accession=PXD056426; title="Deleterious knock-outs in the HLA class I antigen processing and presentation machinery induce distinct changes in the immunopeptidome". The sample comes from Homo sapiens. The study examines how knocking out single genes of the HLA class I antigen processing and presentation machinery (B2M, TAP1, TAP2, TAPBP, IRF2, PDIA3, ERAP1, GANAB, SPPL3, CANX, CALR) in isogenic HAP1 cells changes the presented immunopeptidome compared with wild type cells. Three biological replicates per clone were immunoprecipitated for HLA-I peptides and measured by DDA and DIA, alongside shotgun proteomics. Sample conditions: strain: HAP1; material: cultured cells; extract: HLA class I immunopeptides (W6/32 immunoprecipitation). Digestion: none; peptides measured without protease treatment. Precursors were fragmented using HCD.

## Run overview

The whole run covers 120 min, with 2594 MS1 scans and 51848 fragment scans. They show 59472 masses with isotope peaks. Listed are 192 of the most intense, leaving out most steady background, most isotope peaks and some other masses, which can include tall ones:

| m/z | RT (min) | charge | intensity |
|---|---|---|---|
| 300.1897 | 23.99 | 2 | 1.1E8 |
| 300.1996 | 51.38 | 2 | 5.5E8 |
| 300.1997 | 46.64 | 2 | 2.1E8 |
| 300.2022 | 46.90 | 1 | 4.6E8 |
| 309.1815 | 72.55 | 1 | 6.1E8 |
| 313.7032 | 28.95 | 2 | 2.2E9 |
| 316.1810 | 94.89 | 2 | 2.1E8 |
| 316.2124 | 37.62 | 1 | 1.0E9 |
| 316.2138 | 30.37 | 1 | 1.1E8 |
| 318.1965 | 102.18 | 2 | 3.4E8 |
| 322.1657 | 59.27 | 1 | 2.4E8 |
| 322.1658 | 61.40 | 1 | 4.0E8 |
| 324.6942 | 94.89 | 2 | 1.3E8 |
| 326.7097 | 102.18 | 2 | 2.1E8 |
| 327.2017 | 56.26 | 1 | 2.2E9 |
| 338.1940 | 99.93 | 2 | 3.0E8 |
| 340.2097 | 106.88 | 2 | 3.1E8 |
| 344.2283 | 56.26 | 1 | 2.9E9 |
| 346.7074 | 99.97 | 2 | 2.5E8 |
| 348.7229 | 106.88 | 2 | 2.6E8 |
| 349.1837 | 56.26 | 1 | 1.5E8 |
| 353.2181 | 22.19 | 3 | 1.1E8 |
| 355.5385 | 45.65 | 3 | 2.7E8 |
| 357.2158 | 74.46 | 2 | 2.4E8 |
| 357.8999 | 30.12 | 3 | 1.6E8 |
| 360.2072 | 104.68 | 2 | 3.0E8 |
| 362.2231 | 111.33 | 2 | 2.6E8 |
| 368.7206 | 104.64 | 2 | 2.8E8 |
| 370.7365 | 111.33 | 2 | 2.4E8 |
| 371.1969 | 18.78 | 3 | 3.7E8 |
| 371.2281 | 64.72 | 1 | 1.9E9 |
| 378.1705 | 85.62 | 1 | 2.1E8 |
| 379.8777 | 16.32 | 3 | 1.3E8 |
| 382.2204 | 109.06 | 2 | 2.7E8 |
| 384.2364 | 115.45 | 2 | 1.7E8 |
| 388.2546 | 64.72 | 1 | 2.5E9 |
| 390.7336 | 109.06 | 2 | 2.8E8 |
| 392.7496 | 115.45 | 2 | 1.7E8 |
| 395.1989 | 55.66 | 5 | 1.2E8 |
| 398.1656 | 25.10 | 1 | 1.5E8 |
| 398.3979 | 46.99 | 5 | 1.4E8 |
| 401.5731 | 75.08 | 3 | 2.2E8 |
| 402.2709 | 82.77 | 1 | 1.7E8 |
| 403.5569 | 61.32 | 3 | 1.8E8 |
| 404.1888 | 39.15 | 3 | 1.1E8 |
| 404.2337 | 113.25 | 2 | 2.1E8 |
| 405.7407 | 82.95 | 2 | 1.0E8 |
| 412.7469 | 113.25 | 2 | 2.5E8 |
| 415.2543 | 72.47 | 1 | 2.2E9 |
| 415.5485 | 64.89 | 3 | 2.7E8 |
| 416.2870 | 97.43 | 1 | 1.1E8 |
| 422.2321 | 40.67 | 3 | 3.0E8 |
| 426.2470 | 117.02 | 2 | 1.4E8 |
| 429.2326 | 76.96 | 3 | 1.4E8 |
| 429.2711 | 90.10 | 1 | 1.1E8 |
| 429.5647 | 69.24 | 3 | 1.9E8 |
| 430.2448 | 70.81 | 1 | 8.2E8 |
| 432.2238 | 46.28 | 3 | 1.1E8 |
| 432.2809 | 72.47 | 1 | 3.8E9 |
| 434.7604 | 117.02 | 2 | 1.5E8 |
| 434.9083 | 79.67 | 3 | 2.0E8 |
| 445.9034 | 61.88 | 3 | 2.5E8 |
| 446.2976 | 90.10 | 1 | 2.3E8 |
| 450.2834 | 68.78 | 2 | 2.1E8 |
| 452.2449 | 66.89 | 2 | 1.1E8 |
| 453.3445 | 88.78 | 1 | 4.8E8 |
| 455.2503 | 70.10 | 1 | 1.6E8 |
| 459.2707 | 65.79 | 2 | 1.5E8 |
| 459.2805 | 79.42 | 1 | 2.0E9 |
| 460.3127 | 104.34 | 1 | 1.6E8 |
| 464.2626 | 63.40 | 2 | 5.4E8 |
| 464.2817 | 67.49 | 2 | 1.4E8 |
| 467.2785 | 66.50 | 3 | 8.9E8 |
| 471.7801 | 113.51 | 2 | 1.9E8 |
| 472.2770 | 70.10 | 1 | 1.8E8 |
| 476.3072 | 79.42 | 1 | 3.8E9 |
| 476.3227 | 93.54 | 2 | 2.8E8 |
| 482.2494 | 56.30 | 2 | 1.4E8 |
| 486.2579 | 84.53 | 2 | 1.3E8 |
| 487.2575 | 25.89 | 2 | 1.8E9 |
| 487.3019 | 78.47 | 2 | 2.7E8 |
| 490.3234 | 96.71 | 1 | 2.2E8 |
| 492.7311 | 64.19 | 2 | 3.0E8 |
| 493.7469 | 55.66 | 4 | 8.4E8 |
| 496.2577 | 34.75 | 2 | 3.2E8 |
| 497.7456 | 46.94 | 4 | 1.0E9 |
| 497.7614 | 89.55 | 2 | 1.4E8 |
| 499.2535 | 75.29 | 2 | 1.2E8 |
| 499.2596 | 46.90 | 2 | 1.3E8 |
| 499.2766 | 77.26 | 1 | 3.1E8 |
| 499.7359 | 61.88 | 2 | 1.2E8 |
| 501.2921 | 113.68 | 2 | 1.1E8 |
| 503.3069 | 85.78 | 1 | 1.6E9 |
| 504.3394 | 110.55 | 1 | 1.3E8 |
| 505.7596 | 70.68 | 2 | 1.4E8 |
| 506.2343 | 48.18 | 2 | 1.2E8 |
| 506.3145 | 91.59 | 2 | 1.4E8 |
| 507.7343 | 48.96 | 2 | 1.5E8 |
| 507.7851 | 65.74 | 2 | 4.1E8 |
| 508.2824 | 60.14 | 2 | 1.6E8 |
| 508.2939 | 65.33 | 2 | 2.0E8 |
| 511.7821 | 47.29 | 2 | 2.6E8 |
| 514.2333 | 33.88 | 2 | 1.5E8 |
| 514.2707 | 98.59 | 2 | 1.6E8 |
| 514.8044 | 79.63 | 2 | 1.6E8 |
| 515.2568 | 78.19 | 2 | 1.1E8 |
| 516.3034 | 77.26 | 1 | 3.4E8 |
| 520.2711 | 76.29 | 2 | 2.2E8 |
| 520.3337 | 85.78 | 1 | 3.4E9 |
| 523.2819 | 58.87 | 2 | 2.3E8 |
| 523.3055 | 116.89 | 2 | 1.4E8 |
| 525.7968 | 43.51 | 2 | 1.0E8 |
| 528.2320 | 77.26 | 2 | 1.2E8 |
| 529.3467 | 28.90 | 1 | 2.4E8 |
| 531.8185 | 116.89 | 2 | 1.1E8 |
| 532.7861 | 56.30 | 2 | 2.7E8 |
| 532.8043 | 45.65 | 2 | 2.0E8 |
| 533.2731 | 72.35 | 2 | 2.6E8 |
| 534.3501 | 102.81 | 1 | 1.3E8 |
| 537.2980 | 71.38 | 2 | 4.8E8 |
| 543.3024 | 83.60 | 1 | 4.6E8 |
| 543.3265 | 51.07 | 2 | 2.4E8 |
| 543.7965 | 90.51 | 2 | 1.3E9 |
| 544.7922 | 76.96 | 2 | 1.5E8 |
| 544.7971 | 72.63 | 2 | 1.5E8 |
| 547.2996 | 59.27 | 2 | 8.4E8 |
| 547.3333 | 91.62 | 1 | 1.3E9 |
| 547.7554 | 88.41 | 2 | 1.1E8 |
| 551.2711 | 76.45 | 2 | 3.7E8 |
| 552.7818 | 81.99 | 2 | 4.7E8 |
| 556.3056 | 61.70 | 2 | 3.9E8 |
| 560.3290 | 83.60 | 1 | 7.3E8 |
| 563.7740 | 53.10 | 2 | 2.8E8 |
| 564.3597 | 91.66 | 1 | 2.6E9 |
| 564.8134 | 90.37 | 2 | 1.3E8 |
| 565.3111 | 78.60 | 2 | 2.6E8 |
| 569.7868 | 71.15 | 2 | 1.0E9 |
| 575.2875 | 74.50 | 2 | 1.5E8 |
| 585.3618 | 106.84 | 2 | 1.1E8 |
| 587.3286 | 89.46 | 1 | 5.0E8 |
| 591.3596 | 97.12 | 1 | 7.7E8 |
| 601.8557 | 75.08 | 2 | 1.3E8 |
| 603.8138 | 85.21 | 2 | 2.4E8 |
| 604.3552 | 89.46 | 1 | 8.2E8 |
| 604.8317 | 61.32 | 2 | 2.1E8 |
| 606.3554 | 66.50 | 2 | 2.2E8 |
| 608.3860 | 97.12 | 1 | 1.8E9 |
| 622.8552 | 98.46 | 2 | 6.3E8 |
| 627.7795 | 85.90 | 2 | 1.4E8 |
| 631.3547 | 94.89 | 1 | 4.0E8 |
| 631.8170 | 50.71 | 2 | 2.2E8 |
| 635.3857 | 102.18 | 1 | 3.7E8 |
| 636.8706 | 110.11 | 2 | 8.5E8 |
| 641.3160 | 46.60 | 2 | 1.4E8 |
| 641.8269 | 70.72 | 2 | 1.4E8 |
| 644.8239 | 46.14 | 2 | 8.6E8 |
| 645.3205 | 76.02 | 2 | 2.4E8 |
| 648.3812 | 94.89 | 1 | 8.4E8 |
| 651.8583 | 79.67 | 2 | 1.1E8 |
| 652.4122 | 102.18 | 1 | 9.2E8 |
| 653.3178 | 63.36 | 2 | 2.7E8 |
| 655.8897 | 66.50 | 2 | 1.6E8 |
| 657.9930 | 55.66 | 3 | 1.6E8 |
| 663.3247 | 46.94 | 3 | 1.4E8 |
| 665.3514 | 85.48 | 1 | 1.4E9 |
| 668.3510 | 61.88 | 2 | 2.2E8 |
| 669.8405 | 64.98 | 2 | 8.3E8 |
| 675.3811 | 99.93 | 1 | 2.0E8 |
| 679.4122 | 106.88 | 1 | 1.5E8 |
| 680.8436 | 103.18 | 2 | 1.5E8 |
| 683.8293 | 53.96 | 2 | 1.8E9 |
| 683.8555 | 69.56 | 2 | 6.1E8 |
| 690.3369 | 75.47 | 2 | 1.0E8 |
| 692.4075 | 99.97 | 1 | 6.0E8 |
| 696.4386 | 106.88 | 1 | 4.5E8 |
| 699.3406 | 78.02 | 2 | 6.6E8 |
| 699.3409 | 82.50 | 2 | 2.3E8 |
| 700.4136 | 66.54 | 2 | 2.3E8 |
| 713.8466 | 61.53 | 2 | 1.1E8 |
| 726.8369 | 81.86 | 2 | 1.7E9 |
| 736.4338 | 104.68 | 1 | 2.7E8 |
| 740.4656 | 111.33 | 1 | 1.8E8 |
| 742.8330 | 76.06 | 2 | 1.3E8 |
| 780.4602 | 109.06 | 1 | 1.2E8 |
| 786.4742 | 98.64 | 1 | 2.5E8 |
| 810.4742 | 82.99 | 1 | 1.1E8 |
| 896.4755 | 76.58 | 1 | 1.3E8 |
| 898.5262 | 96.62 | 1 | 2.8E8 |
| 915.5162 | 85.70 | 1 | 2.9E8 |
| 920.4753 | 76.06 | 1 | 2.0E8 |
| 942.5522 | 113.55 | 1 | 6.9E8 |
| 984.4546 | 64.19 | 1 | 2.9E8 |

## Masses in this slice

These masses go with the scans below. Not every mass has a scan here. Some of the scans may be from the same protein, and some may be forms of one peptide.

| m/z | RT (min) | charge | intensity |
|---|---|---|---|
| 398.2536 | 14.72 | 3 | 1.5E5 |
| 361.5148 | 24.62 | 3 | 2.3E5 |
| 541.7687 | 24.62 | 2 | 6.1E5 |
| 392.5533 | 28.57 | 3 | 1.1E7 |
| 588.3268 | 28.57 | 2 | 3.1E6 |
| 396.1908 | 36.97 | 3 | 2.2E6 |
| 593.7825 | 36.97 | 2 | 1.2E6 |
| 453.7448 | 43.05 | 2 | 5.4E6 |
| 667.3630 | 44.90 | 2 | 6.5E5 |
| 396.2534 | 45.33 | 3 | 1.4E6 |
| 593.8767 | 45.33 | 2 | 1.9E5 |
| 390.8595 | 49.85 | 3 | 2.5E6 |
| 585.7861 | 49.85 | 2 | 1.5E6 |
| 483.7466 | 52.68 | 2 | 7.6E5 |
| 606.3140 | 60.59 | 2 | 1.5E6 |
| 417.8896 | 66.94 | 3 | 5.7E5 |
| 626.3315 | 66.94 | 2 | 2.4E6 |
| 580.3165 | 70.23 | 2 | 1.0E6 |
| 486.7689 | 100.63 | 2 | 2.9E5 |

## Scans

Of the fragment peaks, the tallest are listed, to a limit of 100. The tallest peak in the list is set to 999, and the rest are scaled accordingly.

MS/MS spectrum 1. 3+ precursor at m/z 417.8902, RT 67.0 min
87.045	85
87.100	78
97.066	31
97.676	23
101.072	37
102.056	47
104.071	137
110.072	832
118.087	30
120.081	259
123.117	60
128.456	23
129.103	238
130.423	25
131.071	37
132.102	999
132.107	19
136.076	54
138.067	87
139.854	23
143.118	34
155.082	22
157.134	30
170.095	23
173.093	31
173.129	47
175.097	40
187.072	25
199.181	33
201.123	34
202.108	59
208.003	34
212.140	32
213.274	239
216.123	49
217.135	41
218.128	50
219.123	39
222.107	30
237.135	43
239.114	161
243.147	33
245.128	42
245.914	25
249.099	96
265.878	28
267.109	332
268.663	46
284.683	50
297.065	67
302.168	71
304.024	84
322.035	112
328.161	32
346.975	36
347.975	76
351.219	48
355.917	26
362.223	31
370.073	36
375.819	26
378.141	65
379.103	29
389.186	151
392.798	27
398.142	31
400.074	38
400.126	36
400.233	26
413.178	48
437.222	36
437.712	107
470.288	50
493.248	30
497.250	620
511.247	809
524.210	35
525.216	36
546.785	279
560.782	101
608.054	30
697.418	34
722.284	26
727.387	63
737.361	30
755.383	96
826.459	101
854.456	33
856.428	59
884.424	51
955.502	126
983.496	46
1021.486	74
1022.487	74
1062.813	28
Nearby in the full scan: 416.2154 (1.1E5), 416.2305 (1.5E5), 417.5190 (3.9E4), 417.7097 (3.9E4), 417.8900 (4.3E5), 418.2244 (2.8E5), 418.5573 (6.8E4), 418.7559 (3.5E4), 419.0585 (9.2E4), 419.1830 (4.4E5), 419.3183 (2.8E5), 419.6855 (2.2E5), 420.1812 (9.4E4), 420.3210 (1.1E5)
Best candidate: HEEQPRPFVL (near certain)
Source protein: Sorting nexin-25 (SNX25, Q9H3E2)
Interpreted peaks:
imm. Q 101.072
imm. E 102.056
imm. H 110.072
imm. F 120.081
y1 132.102
internal-PF-CO 217.135
a2 239.114
internal-PF 245.128
b2-H2O 249.099
b2 267.109
b3-H2O 378.141
b6^2 389.186
b7^2 437.712
b8^2 511.247
b4 524.210
b9^2 560.782
b8 1021.486
b8 13C 1022.487

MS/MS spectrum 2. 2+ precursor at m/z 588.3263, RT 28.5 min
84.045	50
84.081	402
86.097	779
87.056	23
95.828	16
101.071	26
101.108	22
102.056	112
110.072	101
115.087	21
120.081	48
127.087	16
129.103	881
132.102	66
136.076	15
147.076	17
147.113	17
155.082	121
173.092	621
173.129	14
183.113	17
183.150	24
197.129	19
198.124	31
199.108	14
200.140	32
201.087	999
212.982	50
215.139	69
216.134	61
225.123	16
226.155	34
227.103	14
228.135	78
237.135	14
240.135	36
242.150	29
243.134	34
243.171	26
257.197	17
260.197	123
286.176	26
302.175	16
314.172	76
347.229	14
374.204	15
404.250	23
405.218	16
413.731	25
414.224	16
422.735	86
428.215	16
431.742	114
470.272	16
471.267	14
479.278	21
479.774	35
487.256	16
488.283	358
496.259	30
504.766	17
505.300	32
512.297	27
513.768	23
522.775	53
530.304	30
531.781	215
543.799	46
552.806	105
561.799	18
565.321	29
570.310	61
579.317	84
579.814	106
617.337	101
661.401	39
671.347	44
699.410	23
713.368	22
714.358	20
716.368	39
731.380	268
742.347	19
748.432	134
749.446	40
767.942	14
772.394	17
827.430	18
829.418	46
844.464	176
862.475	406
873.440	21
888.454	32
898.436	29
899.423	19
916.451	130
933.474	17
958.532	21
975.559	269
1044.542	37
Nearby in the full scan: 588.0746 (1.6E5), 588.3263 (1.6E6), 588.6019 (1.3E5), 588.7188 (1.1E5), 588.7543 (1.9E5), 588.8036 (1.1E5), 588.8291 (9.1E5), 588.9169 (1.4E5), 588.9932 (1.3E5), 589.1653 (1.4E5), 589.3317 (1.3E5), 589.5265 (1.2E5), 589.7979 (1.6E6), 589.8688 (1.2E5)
Best candidate: AEINSRTGSKL (near certain)
Source protein: Ankyrin repeat and KH domain-containing protein 1 (ANKHD1, Q8IWZ3) (or a close relative)
Interpreted peaks:
imm. E-H2O 84.045
imm. K-NH3 84.081
imm. L/I 86.097
imm. N 87.056
imm. K 101.108
imm. E 102.056
y1 132.102
a2 173.092
internal-SK-H2O 198.124
internal-IN-CO 200.140
b2 201.087
internal-EI-CO 215.139
internal-SK 216.134
internal-EI-H2O 225.123
internal-IN 228.135
internal-EI 243.134
y2-NH3 243.171
y2 260.197
a3 286.176
b3 314.172
y3 347.229
internal-TGSK 374.204
y4 404.250
y8-H2O^2 422.735
b4 428.215
y8^2 431.742
internal-INSR 471.267
y9-H2O^2 479.278
y9-NH3^2 479.774
y9^2 488.283
y5 505.300
b10-H2O^2 513.768
b10^2 522.775
y10-H2O^2 543.799
y10^2 552.806
prec-H2O^2 579.317
prec-NH3^2 579.814
y6 661.401
b6 671.347
y7 748.432
b7 772.394
b8 829.418
y8-H2O 844.464
y8 862.475
a9 888.454
b9-H2O 898.436
b9-NH3 899.423
b9 916.451
y9-NH3 958.532
y9 975.559
b10 1044.542

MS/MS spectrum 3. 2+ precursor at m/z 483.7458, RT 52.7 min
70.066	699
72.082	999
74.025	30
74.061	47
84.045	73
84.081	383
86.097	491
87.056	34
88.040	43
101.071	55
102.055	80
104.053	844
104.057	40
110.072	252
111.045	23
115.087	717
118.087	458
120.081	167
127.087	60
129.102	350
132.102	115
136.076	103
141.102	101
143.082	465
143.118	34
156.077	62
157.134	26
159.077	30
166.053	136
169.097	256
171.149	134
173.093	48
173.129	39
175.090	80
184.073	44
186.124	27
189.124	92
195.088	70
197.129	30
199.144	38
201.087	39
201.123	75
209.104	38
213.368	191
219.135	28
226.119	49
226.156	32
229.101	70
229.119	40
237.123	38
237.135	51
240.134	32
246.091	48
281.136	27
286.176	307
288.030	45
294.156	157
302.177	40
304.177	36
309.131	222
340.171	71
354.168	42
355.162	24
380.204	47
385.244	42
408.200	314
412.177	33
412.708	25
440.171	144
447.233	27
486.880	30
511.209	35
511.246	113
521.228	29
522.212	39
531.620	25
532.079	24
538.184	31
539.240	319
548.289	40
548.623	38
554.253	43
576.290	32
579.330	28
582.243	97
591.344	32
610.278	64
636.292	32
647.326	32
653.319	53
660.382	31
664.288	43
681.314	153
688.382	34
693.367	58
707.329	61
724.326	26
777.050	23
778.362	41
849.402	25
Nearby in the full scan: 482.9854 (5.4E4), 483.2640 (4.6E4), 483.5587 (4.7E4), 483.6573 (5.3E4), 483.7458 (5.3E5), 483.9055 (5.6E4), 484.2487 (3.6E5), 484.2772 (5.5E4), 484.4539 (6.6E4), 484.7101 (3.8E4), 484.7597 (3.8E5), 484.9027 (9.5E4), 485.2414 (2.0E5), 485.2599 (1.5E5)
Best candidate: AAMNGHVPAV (near certain)
Source protein: Ankyrin repeat and KH domain-containing protein 1 (ANKHD1, Q8IWZ3)
Interpreted peaks:
imm. P 70.066
imm. V 72.082
imm. N 87.056
imm. M 104.053
imm. H 110.072
a2 115.087
y1 118.087
internal-PA-CO 141.102
b2 143.082
internal-PA 169.097
y2 189.124
internal-GH 195.088
internal-VP 197.129
internal-HV 237.135
internal-MN 246.091
y3 286.176
internal-GHV 294.156
internal-NGH 309.131
y4 385.244
internal-NGHV 408.200
y8^2 412.708
internal-MNGH 440.171
a6 554.253
y6 579.330
b6 582.243
a7 653.319
b7-NH3 664.288
b7 681.314
y7 693.367
b8 778.362
b9 849.402

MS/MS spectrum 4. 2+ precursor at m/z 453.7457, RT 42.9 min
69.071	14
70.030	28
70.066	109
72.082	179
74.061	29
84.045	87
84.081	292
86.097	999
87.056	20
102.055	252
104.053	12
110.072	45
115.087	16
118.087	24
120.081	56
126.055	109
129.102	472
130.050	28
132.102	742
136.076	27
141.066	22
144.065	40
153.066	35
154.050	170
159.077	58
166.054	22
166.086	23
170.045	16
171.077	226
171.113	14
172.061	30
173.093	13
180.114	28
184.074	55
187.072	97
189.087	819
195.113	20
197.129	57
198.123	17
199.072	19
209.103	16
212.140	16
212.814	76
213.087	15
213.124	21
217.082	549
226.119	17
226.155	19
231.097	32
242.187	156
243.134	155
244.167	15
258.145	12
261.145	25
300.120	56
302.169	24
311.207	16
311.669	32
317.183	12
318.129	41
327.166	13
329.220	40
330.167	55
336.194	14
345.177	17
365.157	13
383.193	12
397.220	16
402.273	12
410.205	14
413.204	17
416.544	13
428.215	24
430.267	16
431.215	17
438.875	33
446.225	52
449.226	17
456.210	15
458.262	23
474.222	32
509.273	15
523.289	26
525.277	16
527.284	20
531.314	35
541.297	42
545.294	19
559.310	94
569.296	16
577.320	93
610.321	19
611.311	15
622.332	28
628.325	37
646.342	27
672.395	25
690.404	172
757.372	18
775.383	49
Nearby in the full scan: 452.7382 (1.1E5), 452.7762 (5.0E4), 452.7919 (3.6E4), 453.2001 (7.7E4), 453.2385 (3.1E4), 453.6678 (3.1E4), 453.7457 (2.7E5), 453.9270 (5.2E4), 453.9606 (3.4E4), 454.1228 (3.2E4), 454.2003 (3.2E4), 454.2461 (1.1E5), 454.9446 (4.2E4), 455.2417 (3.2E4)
Best candidate: SELKSTEL (near certain)
Source protein: Centrosomal protein of 85 kDa (CEP85, Q6P2H3)
Interpreted peaks:
imm. T 74.061
imm. E-H2O 84.045
imm. K-NH3 84.081
imm. L/I 86.097
imm. E 102.055
y1 132.102
a2 189.087
b2-H2O 199.072
internal-TE-H2O 213.087
b2 217.082
internal-TE 231.097
internal-LK 242.187
y2-H2O 243.134
y2 261.145
internal-STE-H2O 300.120
a3 302.169
internal-LKS-H2O 311.207
internal-KST 317.183
internal-STE 318.129
internal-LKS 329.220
b3 330.167
a4 430.267
y4-H2O 431.215
internal-KSTE 446.225
y4 449.226
b4 458.262
b5-H2O 527.284
b5 545.294
y5-H2O 559.310
y5 577.320
b6-H2O 628.325
b6 646.342
y6-H2O 672.395
y6 690.404
b7-H2O 757.372
b7 775.383

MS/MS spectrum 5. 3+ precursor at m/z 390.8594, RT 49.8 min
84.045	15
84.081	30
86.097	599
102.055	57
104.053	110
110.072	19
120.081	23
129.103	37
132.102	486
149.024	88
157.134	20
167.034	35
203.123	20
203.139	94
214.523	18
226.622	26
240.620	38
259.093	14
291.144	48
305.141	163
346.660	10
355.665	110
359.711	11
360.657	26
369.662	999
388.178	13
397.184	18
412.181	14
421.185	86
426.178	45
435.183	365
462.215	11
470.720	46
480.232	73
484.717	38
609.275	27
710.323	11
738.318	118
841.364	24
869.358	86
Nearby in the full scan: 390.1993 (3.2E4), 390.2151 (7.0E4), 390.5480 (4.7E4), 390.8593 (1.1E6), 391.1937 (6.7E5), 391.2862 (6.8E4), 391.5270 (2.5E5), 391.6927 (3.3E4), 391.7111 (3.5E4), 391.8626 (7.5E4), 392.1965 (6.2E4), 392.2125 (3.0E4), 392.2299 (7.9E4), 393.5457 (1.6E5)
Best candidate: REGHEEMVAL (near certain)
Source protein: Ankyrin repeat and KH domain-containing protein 1 (ANKHD1, Q8IWZ3) (or a close relative)
Interpreted peaks:
imm. E-H2O 84.045
imm. L/I 86.097
imm. E 102.055
imm. M 104.053
imm. H 110.072
y1 132.102
y2 203.139
b4^2 240.620
internal-EE 259.093
b5^2 305.141
b6-H2O^2 360.657
b6^2 369.662
b7-H2O^2 426.178
b7^2 435.183
b4 480.232
b8^2 484.717
b5 609.275
a6 710.323
b6 738.318
a7 841.364
b7 869.358

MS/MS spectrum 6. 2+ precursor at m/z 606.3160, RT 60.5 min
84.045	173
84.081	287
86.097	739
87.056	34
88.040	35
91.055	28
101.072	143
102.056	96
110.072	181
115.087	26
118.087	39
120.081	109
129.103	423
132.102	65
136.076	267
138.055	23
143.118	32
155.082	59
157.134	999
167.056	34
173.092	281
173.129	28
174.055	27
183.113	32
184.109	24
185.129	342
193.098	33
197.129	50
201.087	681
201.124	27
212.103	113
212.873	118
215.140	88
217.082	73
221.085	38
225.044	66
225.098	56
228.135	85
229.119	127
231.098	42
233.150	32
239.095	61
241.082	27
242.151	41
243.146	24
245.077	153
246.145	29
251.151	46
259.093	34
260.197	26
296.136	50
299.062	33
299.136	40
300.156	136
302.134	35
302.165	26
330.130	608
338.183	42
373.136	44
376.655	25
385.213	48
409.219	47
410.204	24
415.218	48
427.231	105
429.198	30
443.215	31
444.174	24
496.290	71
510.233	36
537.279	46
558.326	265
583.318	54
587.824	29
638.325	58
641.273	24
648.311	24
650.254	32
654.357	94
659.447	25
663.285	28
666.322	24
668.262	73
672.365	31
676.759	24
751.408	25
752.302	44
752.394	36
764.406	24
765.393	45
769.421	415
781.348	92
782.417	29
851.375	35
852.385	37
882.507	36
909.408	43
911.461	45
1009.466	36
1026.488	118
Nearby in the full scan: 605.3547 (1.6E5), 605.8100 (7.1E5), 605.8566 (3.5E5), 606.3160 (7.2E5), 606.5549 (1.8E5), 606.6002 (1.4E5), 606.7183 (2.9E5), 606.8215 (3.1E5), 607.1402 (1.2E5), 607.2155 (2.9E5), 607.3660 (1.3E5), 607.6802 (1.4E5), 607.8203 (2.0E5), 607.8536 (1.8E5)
Best candidate: AEEIPNPSNKL (very likely)
Source protein: Importin-13 (IPO13, O94829)
Interpreted peaks:
imm. E-H2O 84.045
imm. K-NH3 84.081
imm. L/I 86.097
imm. N 87.056
imm. E 102.056
y1 132.102
a2 173.092
b2 201.087
y2 260.197
internal-NPS 299.136
a3 302.134
b3 330.130
y7^2 385.213
a4 415.218
internal-PSNK 427.231
b4 443.215
internal-PNPSN 510.233
y5 558.326
internal-PNPSNK 638.325
y6-H2O 654.357
y6 672.365
y7-H2O 751.408
y7-NH3 752.394
y7 769.421
y8 882.507

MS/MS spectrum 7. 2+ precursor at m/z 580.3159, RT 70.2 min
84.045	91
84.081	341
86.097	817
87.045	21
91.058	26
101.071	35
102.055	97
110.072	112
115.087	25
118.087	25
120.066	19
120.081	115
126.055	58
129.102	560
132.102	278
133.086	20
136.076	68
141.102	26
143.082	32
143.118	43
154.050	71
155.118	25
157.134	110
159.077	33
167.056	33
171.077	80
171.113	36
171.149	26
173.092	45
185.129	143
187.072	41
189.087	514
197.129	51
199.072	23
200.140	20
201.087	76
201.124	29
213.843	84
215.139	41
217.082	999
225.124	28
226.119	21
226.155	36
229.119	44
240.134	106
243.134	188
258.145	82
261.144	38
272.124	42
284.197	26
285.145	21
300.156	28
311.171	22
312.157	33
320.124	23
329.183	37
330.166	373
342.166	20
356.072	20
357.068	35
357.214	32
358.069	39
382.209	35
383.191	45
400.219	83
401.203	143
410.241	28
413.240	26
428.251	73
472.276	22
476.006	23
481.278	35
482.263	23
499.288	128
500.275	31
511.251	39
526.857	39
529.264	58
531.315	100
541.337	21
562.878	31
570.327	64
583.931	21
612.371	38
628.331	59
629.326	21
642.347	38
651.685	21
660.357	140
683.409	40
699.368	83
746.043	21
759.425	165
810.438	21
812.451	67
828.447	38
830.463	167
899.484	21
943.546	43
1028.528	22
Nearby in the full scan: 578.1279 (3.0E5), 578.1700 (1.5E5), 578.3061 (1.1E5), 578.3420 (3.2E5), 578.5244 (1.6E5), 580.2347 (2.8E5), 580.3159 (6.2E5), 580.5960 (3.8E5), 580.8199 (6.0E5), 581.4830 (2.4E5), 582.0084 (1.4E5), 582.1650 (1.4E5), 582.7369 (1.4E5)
Best candidate: SELAVEKAAEL (near certain)
Source protein: WD repeat and HMG-box DNA-binding protein 1 (WDHD1, O75717)
Interpreted peaks:
imm. E-H2O 84.045
imm. K-NH3 84.081
imm. L/I 86.097
imm. E 102.055
internal-AA-CO 115.087
y1 132.102
internal-AA 143.082
internal-AV-CO 143.118
internal-LA-CO 157.134
internal-AV 171.113
internal-AE-CO 173.092
internal-LA 185.129
a2 189.087
b2-H2O 199.072
internal-KA 200.140
internal-AE 201.087
internal-VE-CO 201.124
b2 217.082
internal-VE 229.119
internal-EK-H2O 240.134
y2-H2O 243.134
internal-EK 258.145
y2 261.144
internal-AAE 272.124
internal-LAV 284.197
internal-AVE 300.156
internal-EKA-H2O 311.171
b3-H2O 312.157
internal-EKA 329.183
b3 330.166
internal-VEK 357.214
b4-H2O 383.191
internal-EKAA 400.219
b4 401.203
internal-ELAV 413.240
internal-AVEK 428.251
y9^2 472.276
b5-H2O 482.263
b5 500.275
y5 531.315
y6-H2O 642.347
y6 660.357
y7 759.425
b8-H2O 810.438
y8-H2O 812.451
b8 828.447
y8 830.463
b9 899.484
y9 943.546
b10 1028.528

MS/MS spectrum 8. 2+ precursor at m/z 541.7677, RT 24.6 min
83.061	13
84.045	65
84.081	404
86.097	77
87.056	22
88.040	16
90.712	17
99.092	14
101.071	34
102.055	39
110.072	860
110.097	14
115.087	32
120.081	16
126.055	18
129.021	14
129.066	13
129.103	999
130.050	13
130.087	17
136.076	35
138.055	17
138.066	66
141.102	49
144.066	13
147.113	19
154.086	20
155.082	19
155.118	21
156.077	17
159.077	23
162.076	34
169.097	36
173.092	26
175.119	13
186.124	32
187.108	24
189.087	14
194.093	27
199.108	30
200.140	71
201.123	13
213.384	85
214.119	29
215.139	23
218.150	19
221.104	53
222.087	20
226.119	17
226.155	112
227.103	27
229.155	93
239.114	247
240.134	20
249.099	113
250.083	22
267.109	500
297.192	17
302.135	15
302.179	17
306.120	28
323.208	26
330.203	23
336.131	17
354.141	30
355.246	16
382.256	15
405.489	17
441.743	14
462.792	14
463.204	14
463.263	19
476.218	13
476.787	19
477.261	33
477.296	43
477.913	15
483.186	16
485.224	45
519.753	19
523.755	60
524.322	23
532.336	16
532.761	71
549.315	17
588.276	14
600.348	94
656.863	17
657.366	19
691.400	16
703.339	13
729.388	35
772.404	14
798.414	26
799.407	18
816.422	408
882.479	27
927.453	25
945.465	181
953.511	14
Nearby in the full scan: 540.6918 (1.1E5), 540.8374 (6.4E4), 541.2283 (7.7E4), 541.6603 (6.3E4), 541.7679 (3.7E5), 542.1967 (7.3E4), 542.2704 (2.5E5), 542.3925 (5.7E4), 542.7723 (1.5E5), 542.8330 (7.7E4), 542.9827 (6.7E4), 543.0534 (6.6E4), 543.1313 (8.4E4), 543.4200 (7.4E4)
Best candidate: HESEGGRTPL (near certain)
Source protein: Ankyrin repeat and KH domain-containing protein 1 (ANKHD1, Q8IWZ3) (or a close relative)
Interpreted peaks:
imm. E-H2O 84.045
imm. L/I 86.097
imm. E 102.055
imm. H 110.072
internal-TP 199.108
y2 229.155
a2 239.114
b2-H2O 249.099
b2 267.109
y3 330.203
b3-H2O 336.131
b3 354.141
b9^2 476.218
b4 483.186
prec-H2O^2 532.761
y6 600.348
y7 729.388
y8-H2O 798.414
y8 816.422
y9-H2O 927.453
y9 945.465

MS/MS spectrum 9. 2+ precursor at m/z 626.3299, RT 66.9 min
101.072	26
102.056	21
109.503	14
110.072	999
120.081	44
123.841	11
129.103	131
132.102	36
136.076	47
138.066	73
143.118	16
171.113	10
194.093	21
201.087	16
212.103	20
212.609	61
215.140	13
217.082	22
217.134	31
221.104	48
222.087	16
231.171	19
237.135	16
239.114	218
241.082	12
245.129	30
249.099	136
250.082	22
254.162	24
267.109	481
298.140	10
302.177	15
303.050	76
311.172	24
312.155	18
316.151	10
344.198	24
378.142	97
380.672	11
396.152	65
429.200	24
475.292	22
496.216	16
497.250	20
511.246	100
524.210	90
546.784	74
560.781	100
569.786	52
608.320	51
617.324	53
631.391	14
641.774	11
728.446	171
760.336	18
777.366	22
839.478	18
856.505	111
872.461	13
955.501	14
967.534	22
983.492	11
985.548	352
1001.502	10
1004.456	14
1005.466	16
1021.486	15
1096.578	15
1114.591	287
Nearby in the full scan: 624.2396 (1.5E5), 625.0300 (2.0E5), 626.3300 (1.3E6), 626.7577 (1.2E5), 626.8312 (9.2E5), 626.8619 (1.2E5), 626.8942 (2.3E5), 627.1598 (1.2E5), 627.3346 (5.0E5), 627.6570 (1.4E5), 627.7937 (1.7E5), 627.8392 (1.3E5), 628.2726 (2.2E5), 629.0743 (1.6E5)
The same neutral mass as scan 1, in a different charge state and at about the same time. Recurring here: scan 1's b2, b4, b8, b8^2, b9^2 and y1.
Best candidate: HEEQPRPFVL (near certain)
Source protein: Sorting nexin-25 (SNX25, Q9H3E2)
Interpreted peaks:
imm. Q 101.072
imm. E 102.056
imm. H 110.072
imm. F 120.081
y1 132.102
internal-PF-CO 217.134
y2 231.171
a2 239.114
internal-PF 245.129
b2-H2O 249.099
internal-PR 254.162
b2 267.109
internal-PFV 344.198
b3-H2O 378.142
b6-NH3^2 380.672
b3 396.152
b7-NH3^2 429.200
y4 475.292
a4 496.216
b8^2 511.246
b4 524.210
b9^2 560.781
prec-H2O^2 617.324
y5 631.391
y6 728.446
b6-NH3 760.336
b6 777.366
y7-NH3 839.478
y7 856.505
y8-H2O 967.534
y8 985.548
b8-NH3 1004.456
b8-NH3 13C 1005.466
b8 1021.486
y9-H2O 1096.578
y9 1114.591

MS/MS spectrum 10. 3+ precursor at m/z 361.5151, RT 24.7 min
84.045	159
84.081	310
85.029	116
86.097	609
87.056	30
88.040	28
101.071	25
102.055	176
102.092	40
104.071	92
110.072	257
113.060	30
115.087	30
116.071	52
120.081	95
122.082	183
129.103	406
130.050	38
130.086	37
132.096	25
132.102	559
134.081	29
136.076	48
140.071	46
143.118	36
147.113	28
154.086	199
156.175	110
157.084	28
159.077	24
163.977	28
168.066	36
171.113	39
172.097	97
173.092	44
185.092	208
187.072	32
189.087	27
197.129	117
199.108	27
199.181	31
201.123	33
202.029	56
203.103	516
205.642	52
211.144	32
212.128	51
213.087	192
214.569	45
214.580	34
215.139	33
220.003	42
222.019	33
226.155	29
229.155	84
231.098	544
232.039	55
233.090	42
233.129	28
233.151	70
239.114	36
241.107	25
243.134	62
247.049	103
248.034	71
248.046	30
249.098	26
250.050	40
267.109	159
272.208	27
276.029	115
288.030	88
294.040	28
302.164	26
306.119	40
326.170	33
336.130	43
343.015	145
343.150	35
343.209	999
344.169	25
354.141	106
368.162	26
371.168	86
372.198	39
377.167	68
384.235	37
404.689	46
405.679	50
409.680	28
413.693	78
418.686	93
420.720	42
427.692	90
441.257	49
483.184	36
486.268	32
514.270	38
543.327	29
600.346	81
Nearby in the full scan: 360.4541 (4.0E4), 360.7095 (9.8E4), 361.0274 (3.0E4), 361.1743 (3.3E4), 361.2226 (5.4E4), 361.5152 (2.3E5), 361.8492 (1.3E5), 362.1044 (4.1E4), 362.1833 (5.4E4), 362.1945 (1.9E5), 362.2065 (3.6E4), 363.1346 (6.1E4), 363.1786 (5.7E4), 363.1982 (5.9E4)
Same neutral mass as scan 8, at another charge and at about the same time. The peaks in common include that scan's b2, b3, b4, y2 and y6.
Best candidate: HESEGGRTPL (near certain)
Source protein: Ankyrin repeat and KH domain-containing protein 1 (ANKHD1, Q8IWZ3) (or a close relative)
Interpreted peaks:
imm. E-H2O 84.045
imm. L/I 86.097
imm. E 102.055
imm. H 110.072
y1 132.102
y2-H2O 211.144
y2 229.155
b4-H2O^2 233.090
a2 239.114
b2-H2O 249.098
b2 267.109
b3-H2O 336.130
b3 354.141
b7-H2O^2 368.162
internal-GGRT 372.198
b7^2 377.167
b8-H2O^2 418.686
b8^2 427.692
b4 483.184
y5 543.327
y6 600.346

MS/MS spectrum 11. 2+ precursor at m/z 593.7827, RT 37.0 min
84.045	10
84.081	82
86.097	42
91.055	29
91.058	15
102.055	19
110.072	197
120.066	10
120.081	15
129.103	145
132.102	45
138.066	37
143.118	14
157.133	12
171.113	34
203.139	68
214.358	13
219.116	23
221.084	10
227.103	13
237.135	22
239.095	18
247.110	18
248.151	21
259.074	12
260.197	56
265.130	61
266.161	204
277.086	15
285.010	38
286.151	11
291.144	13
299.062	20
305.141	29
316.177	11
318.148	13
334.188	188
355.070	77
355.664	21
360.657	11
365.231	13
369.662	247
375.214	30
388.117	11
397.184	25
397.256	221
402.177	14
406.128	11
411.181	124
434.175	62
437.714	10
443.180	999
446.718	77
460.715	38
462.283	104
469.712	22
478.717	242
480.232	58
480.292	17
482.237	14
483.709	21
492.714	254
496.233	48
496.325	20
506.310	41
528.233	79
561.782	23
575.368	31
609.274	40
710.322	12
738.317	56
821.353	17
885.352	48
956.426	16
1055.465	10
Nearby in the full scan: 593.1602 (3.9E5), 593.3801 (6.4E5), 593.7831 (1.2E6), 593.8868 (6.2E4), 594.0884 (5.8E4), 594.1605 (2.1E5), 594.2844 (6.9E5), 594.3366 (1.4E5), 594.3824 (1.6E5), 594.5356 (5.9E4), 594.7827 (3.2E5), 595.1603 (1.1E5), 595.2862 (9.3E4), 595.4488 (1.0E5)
Against scan 5, this peptide measures about 15.99 Da heavier. Shared peaks include that scan's b4, b5, b5^2, b6, b6^2, y1 and y2. Moved by the same mass, divided by the ion's charge: that scan's b7 to 885.352, b7^2 to 443.180, b8^2 to 492.714.
Best candidate: REGHEEM[Oxidation]VAL (near certain)
Source protein: Ankyrin repeat and KH domain-containing protein 1 (ANKHD1, Q8IWZ3) (or a close relative)
Interpreted peaks:
imm. E-H2O 84.045
imm. L/I 86.097
imm. E 102.055
imm. H 110.072
y1 132.102
internal-VA-CO 143.118
internal-VA 171.113
y2 203.139
internal-M[Oxidation]V-CO 219.116
internal-M[Oxidation]V 247.110
internal-EM[Oxidation]-H2O 259.074
internal-EM[Oxidation] 277.086
b2 286.151
b5^2 305.141
internal-M[Oxidation]VA 318.148
b6-H2O^2 360.657
b6^2 369.662
internal-EEM[Oxidation]-H2O 388.117
internal-EEM[Oxidation] 406.128
b7-H2O^2 434.175
b7^2 443.180
b4 480.232
b8-H2O^2 483.709
b8^2 492.714
b9^2 528.233
prec-CH4SO^2 561.782
b5 609.274
a6 710.322
b6 738.317
b7-CH4SO 821.353
b7 885.352
b9 1055.465

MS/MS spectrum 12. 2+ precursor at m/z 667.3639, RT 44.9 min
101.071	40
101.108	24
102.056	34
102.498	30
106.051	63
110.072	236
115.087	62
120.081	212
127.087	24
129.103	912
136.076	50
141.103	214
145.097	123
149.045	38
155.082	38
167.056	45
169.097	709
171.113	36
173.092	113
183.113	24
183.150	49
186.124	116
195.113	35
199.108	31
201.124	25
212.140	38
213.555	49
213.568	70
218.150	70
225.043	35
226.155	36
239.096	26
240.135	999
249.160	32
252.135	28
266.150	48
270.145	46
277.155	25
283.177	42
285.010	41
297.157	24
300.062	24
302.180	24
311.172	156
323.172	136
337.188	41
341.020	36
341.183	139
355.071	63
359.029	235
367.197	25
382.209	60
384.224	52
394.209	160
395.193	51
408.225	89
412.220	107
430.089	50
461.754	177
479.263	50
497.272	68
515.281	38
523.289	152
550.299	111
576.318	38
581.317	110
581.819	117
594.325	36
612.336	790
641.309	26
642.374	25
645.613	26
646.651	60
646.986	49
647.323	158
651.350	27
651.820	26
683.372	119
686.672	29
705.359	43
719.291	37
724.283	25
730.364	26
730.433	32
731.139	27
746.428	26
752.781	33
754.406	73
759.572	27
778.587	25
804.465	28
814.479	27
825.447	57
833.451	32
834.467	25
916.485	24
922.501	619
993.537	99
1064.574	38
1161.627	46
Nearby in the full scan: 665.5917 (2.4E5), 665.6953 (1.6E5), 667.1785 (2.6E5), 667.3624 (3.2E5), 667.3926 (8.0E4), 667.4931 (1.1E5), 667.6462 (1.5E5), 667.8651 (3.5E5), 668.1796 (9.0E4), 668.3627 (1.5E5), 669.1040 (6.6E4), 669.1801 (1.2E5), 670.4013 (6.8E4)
Best candidate: TAPAAPAAAPPAEKA (near certain)
Source protein: Histone H1.2 (H1-2, P16403)
Interpreted peaks:
imm. K 101.108
imm. E 102.056
a2 145.097
b2-H2O 155.082
b2 173.092
y2-NH3 201.124
y2 218.150
internal-APA 240.135
b3-H2O 252.135
internal-APP 266.150
b3 270.145
internal-APAA 311.172
b4-H2O 323.172
internal-PAAP 337.188
b4 341.183
a5 384.224
b5-H2O 394.209
internal-PPAE 395.193
internal-PAAPA 408.225
b5 412.220
y10^2 461.754
internal-PAAPAA 479.263
y11^2 497.272
y5 515.281
internal-PPAEK 523.289
y13^2 581.317
y13^2 13C 581.819
y6-H2O 594.325
y6 612.336
b8 651.350
y7 683.372
y8 754.406
y9 825.447
b11 916.485
y10 922.501
y11 993.537
y12 1064.574
y13 1161.627

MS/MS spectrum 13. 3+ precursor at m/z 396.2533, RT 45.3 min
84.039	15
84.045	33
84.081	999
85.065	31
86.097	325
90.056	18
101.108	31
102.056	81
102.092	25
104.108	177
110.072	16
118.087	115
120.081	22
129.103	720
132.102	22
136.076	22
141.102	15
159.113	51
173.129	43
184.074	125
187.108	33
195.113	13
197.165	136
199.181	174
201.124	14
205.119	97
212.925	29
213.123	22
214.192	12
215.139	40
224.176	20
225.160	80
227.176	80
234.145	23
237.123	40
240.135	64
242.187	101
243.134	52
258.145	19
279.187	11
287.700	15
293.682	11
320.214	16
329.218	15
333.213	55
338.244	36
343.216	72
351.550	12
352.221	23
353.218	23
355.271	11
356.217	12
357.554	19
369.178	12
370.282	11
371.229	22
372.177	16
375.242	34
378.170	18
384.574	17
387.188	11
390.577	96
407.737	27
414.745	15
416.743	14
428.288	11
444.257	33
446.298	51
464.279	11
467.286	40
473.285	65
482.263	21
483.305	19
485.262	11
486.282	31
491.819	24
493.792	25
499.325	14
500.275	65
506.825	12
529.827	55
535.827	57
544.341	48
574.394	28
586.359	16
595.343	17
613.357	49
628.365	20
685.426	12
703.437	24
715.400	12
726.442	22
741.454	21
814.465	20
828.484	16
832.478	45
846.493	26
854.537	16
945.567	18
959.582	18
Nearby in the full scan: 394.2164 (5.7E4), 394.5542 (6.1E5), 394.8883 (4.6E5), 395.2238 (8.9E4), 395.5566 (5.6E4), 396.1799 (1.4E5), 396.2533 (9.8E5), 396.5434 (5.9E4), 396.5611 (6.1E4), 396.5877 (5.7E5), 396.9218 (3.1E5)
Best candidate: KLLEEKLKSV (near certain)
Source protein: SEC14 domain and spectrin repeat-containing protein 1 (SESTD1, Q86VW0)
Interpreted peaks:
imm. E-H2O 84.045
imm. K-NH3 84.081
imm. L/I 86.097
a1 101.108
imm. E 102.056
y1 118.087
y2-H2O 187.108
y2 205.119
a2 214.192
y4-NH3^2 215.139
b2-H2O 224.176
b2-NH3 225.160
b4-NH3^2 234.145
b2 242.187
y5-NH3^2 279.187
y5^2 287.700
internal-LKS 329.218
y3 333.213
b3-NH3 338.244
y6-H2O^2 343.216
y6^2 352.221
b3 355.271
internal-LLE 356.217
internal-EEK-H2O 369.178
internal-KLK 370.282
b6^2 371.229
internal-LEE 372.177
internal-EEK 387.188
prec-NH3^3 390.577
y7-H2O^2 407.737
y7^2 416.743
y4-H2O 428.288
y4 446.298
y8-H2O^2 464.279
b4-NH3 467.286
y8^2 473.285
b8-NH3^2 483.305
internal-LLEE 485.262
b8^2 491.819
internal-EKLK 499.325
internal-LEEK 500.275
y9^2 529.827
y5 574.394
b5-H2O 595.343
b5 613.357
y6-H2O 685.426
y6 703.437
b6 741.454
y7-H2O 814.465
y7 832.478
b7 854.537
y8 945.567

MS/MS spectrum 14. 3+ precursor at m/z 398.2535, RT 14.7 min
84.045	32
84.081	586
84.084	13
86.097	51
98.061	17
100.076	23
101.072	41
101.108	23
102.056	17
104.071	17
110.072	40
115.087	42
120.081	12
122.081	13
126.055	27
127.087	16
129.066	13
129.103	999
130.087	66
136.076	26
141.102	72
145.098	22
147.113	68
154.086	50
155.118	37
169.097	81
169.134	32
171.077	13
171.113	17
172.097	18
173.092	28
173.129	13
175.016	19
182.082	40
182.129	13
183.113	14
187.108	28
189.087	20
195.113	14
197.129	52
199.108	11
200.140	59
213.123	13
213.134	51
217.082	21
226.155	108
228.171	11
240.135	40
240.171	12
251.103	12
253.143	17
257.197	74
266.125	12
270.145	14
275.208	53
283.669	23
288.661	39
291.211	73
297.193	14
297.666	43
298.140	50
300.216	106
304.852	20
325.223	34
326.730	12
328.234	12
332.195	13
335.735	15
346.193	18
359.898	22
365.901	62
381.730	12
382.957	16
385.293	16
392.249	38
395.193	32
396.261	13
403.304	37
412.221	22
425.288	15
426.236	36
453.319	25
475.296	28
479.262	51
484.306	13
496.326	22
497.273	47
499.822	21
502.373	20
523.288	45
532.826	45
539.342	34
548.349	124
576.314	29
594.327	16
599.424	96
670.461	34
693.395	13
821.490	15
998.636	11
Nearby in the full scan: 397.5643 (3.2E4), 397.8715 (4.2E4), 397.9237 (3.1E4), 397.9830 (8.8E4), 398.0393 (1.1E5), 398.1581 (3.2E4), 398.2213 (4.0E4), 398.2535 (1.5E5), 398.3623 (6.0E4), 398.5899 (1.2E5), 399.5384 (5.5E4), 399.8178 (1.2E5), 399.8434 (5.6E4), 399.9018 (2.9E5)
Best candidate: PPAEKAPVKKK (near certain)
Source protein: Histone H1.2 (H1-2, P16403)
Interpreted peaks:
imm. E-H2O 84.045
imm. K-NH3 84.081
imm. K 101.108
imm. E 102.056
y1-H2O 129.103
y1-NH3 130.087
y1 147.113
b2 195.113
b5-H2O^2 253.143
y2-H2O 257.197
y2 275.208
b6-H2O^2 288.661
internal-KAP 297.193
b6^2 297.666
internal-PAE 298.140
y5^2 300.216
internal-PVK 325.223
y6^2 335.735
b7^2 346.193
y10^3 365.901
y3-H2O 385.293
prec-H2O^3 392.249
b4 395.193
internal-KAPV 396.261
y3 403.304
internal-PAEK 426.236
internal-PVKK 453.319
internal-PAEKA 497.273
y9^2 499.822
y4 502.373
b5 523.288
y10-H2O^2 539.342
y10^2 548.349
b6-H2O 576.314
b6 594.327
y5 599.424
y6 670.461
y9 998.636

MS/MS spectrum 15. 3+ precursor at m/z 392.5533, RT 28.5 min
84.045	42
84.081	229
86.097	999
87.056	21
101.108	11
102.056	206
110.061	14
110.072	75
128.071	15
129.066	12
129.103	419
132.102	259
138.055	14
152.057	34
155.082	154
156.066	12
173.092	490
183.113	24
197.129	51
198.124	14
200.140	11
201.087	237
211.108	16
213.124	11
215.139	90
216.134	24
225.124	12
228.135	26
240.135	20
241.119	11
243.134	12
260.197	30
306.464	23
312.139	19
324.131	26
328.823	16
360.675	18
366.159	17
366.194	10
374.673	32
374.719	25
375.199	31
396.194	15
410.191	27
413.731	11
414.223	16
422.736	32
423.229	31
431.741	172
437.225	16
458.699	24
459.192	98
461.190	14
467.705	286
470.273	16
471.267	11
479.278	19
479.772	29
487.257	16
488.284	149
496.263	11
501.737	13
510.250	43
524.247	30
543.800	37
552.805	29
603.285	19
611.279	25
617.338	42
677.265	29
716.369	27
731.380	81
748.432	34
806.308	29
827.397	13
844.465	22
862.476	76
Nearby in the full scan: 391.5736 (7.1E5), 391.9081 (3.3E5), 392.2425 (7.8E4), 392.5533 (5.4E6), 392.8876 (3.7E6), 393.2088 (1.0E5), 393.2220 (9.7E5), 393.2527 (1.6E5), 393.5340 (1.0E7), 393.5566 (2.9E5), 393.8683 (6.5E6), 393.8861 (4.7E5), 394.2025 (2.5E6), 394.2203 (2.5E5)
Same neutral mass as scan 2, in a different charge state and at about the same time. The peaks in common include scan 2's b2, y1, y2, y7, y8, y8^2, y9^2 and y10^2.
Best candidate: AEINSRTGSKL (near certain)
Source protein: Ankyrin repeat and KH domain-containing protein 1 (ANKHD1, Q8IWZ3) (or a close relative)
Interpreted peaks:
imm. E-H2O 84.045
imm. K-NH3 84.081
imm. L/I 86.097
imm. N 87.056
imm. K 101.108
imm. E 102.056
y1 132.102
a2 173.092
internal-SK-H2O 198.124
internal-IN-CO 200.140
b2 201.087
internal-EI-CO 215.139
internal-SK 216.134
internal-EI-H2O 225.124
internal-IN 228.135
internal-EI 243.134
y2 260.197
y7^2 374.719
y8-H2O^2 422.736
y8-NH3^2 423.229
y8^2 431.741
internal-INSR 471.267
y9-H2O^2 479.278
y9-NH3^2 479.772
y9^2 488.284
y10-H2O^2 543.800
y10^2 552.805
y7 748.432
y8-H2O 844.465
y8 862.476

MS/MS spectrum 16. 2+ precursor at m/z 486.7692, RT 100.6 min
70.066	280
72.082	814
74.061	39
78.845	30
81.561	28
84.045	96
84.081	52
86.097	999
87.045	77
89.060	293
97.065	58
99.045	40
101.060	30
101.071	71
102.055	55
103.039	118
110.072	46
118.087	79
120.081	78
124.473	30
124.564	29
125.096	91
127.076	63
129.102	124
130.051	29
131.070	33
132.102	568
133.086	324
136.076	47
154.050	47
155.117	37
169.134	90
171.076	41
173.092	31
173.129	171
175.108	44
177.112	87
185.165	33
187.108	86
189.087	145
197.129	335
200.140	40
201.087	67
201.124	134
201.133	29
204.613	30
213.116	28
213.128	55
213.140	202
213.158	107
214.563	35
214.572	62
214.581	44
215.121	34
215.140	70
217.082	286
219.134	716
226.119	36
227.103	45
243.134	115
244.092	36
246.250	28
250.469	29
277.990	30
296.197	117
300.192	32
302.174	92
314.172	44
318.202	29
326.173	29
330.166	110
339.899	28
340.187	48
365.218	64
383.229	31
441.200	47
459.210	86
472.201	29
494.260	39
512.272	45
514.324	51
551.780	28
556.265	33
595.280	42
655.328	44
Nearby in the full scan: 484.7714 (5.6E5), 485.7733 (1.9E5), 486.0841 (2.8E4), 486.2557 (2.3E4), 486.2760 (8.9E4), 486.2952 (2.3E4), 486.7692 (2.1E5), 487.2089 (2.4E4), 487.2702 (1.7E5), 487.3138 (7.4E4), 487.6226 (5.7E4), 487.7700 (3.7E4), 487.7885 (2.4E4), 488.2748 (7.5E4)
Best candidate: SELEPVVSL (near certain)
Source protein: Putative E3 ubiquitin-protein ligase UBR7 (UBR7, Q8N806)
Interpreted peaks:
imm. P 70.066
imm. V 72.082
imm. E-H2O 84.045
imm. L/I 86.097
imm. E 102.055
y1 132.102
internal-PV-CO 169.134
internal-VS 187.108
a2 189.087
internal-PV 197.129
y2-H2O 201.124
internal-EL-CO 215.140
b2 217.082
y2 219.134
internal-EP 227.103
internal-EL 243.134
internal-PVV 296.197
y3-H2O 300.192
a3 302.174
y3 318.202
internal-EPV 326.173
b3 330.166
internal-LEP 340.187
internal-PVVS 383.229
b4-H2O 441.200
b4 459.210
y5 514.324
b5 556.265
b6 655.328

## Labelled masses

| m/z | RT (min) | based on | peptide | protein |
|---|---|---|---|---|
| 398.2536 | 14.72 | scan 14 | PPAEKAPVKKK | H1-2 |
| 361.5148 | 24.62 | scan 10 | HESEGGRTPL | ANKHD1 (or a close relative) |
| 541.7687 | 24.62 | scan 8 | HESEGGRTPL | ANKHD1 (or a close relative) |
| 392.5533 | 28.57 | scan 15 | AEINSRTGSKL | ANKHD1 (or a close relative) |
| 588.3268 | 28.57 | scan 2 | AEINSRTGSKL | ANKHD1 (or a close relative) |
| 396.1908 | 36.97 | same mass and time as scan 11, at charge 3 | REGHEEM[Oxidation]VAL | ANKHD1 (or a close relative) |
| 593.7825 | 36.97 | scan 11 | REGHEEM[Oxidation]VAL | ANKHD1 (or a close relative) |
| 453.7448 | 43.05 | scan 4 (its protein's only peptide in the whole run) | SELKSTEL | CEP85 (rests on one peptide) |
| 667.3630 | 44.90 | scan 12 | TAPAAPAAAPPAEKA | H1-2 |
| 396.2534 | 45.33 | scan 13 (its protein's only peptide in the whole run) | KLLEEKLKSV | SESTD1 (rests on one peptide) |
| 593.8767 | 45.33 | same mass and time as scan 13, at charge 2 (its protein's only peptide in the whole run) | KLLEEKLKSV | SESTD1 (rests on one peptide) |
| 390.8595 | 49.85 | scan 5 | REGHEEMVAL | ANKHD1 (or a close relative) |
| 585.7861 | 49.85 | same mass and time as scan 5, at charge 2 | REGHEEMVAL | ANKHD1 (or a close relative) |
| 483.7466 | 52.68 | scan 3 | AAMNGHVPAV | ANKHD1 |
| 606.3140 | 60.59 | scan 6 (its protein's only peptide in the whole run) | AEEIPNPSNKL | IPO13 (rests on one peptide) |
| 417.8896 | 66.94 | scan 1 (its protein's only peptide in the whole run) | HEEQPRPFVL | SNX25 (rests on one peptide) |
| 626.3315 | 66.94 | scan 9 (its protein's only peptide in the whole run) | HEEQPRPFVL | SNX25 (rests on one peptide) |
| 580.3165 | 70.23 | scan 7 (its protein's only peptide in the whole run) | SELAVEKAAEL | WDHD1 (rests on one peptide) |
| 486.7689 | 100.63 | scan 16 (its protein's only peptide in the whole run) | SELEPVVSL | UBR7 (rests on one peptide) |

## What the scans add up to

- Scans 2, 3, 5, 8, 10, 11 and 15: 4 peptides of Ankyrin repeat and KH domain-containing protein 1 (ANKHD1, Q8IWZ3). These scans cover residues 480-489, 596-605, 1179-1189 and 1197-1206 of its 2542 residues. 3 of the peptides could also come from a close relative.
- Scans 12 and 14: 2 peptides of Histone H1.2 (H1-2, P16403). These scans cover residues 4-23 of its 213 residues.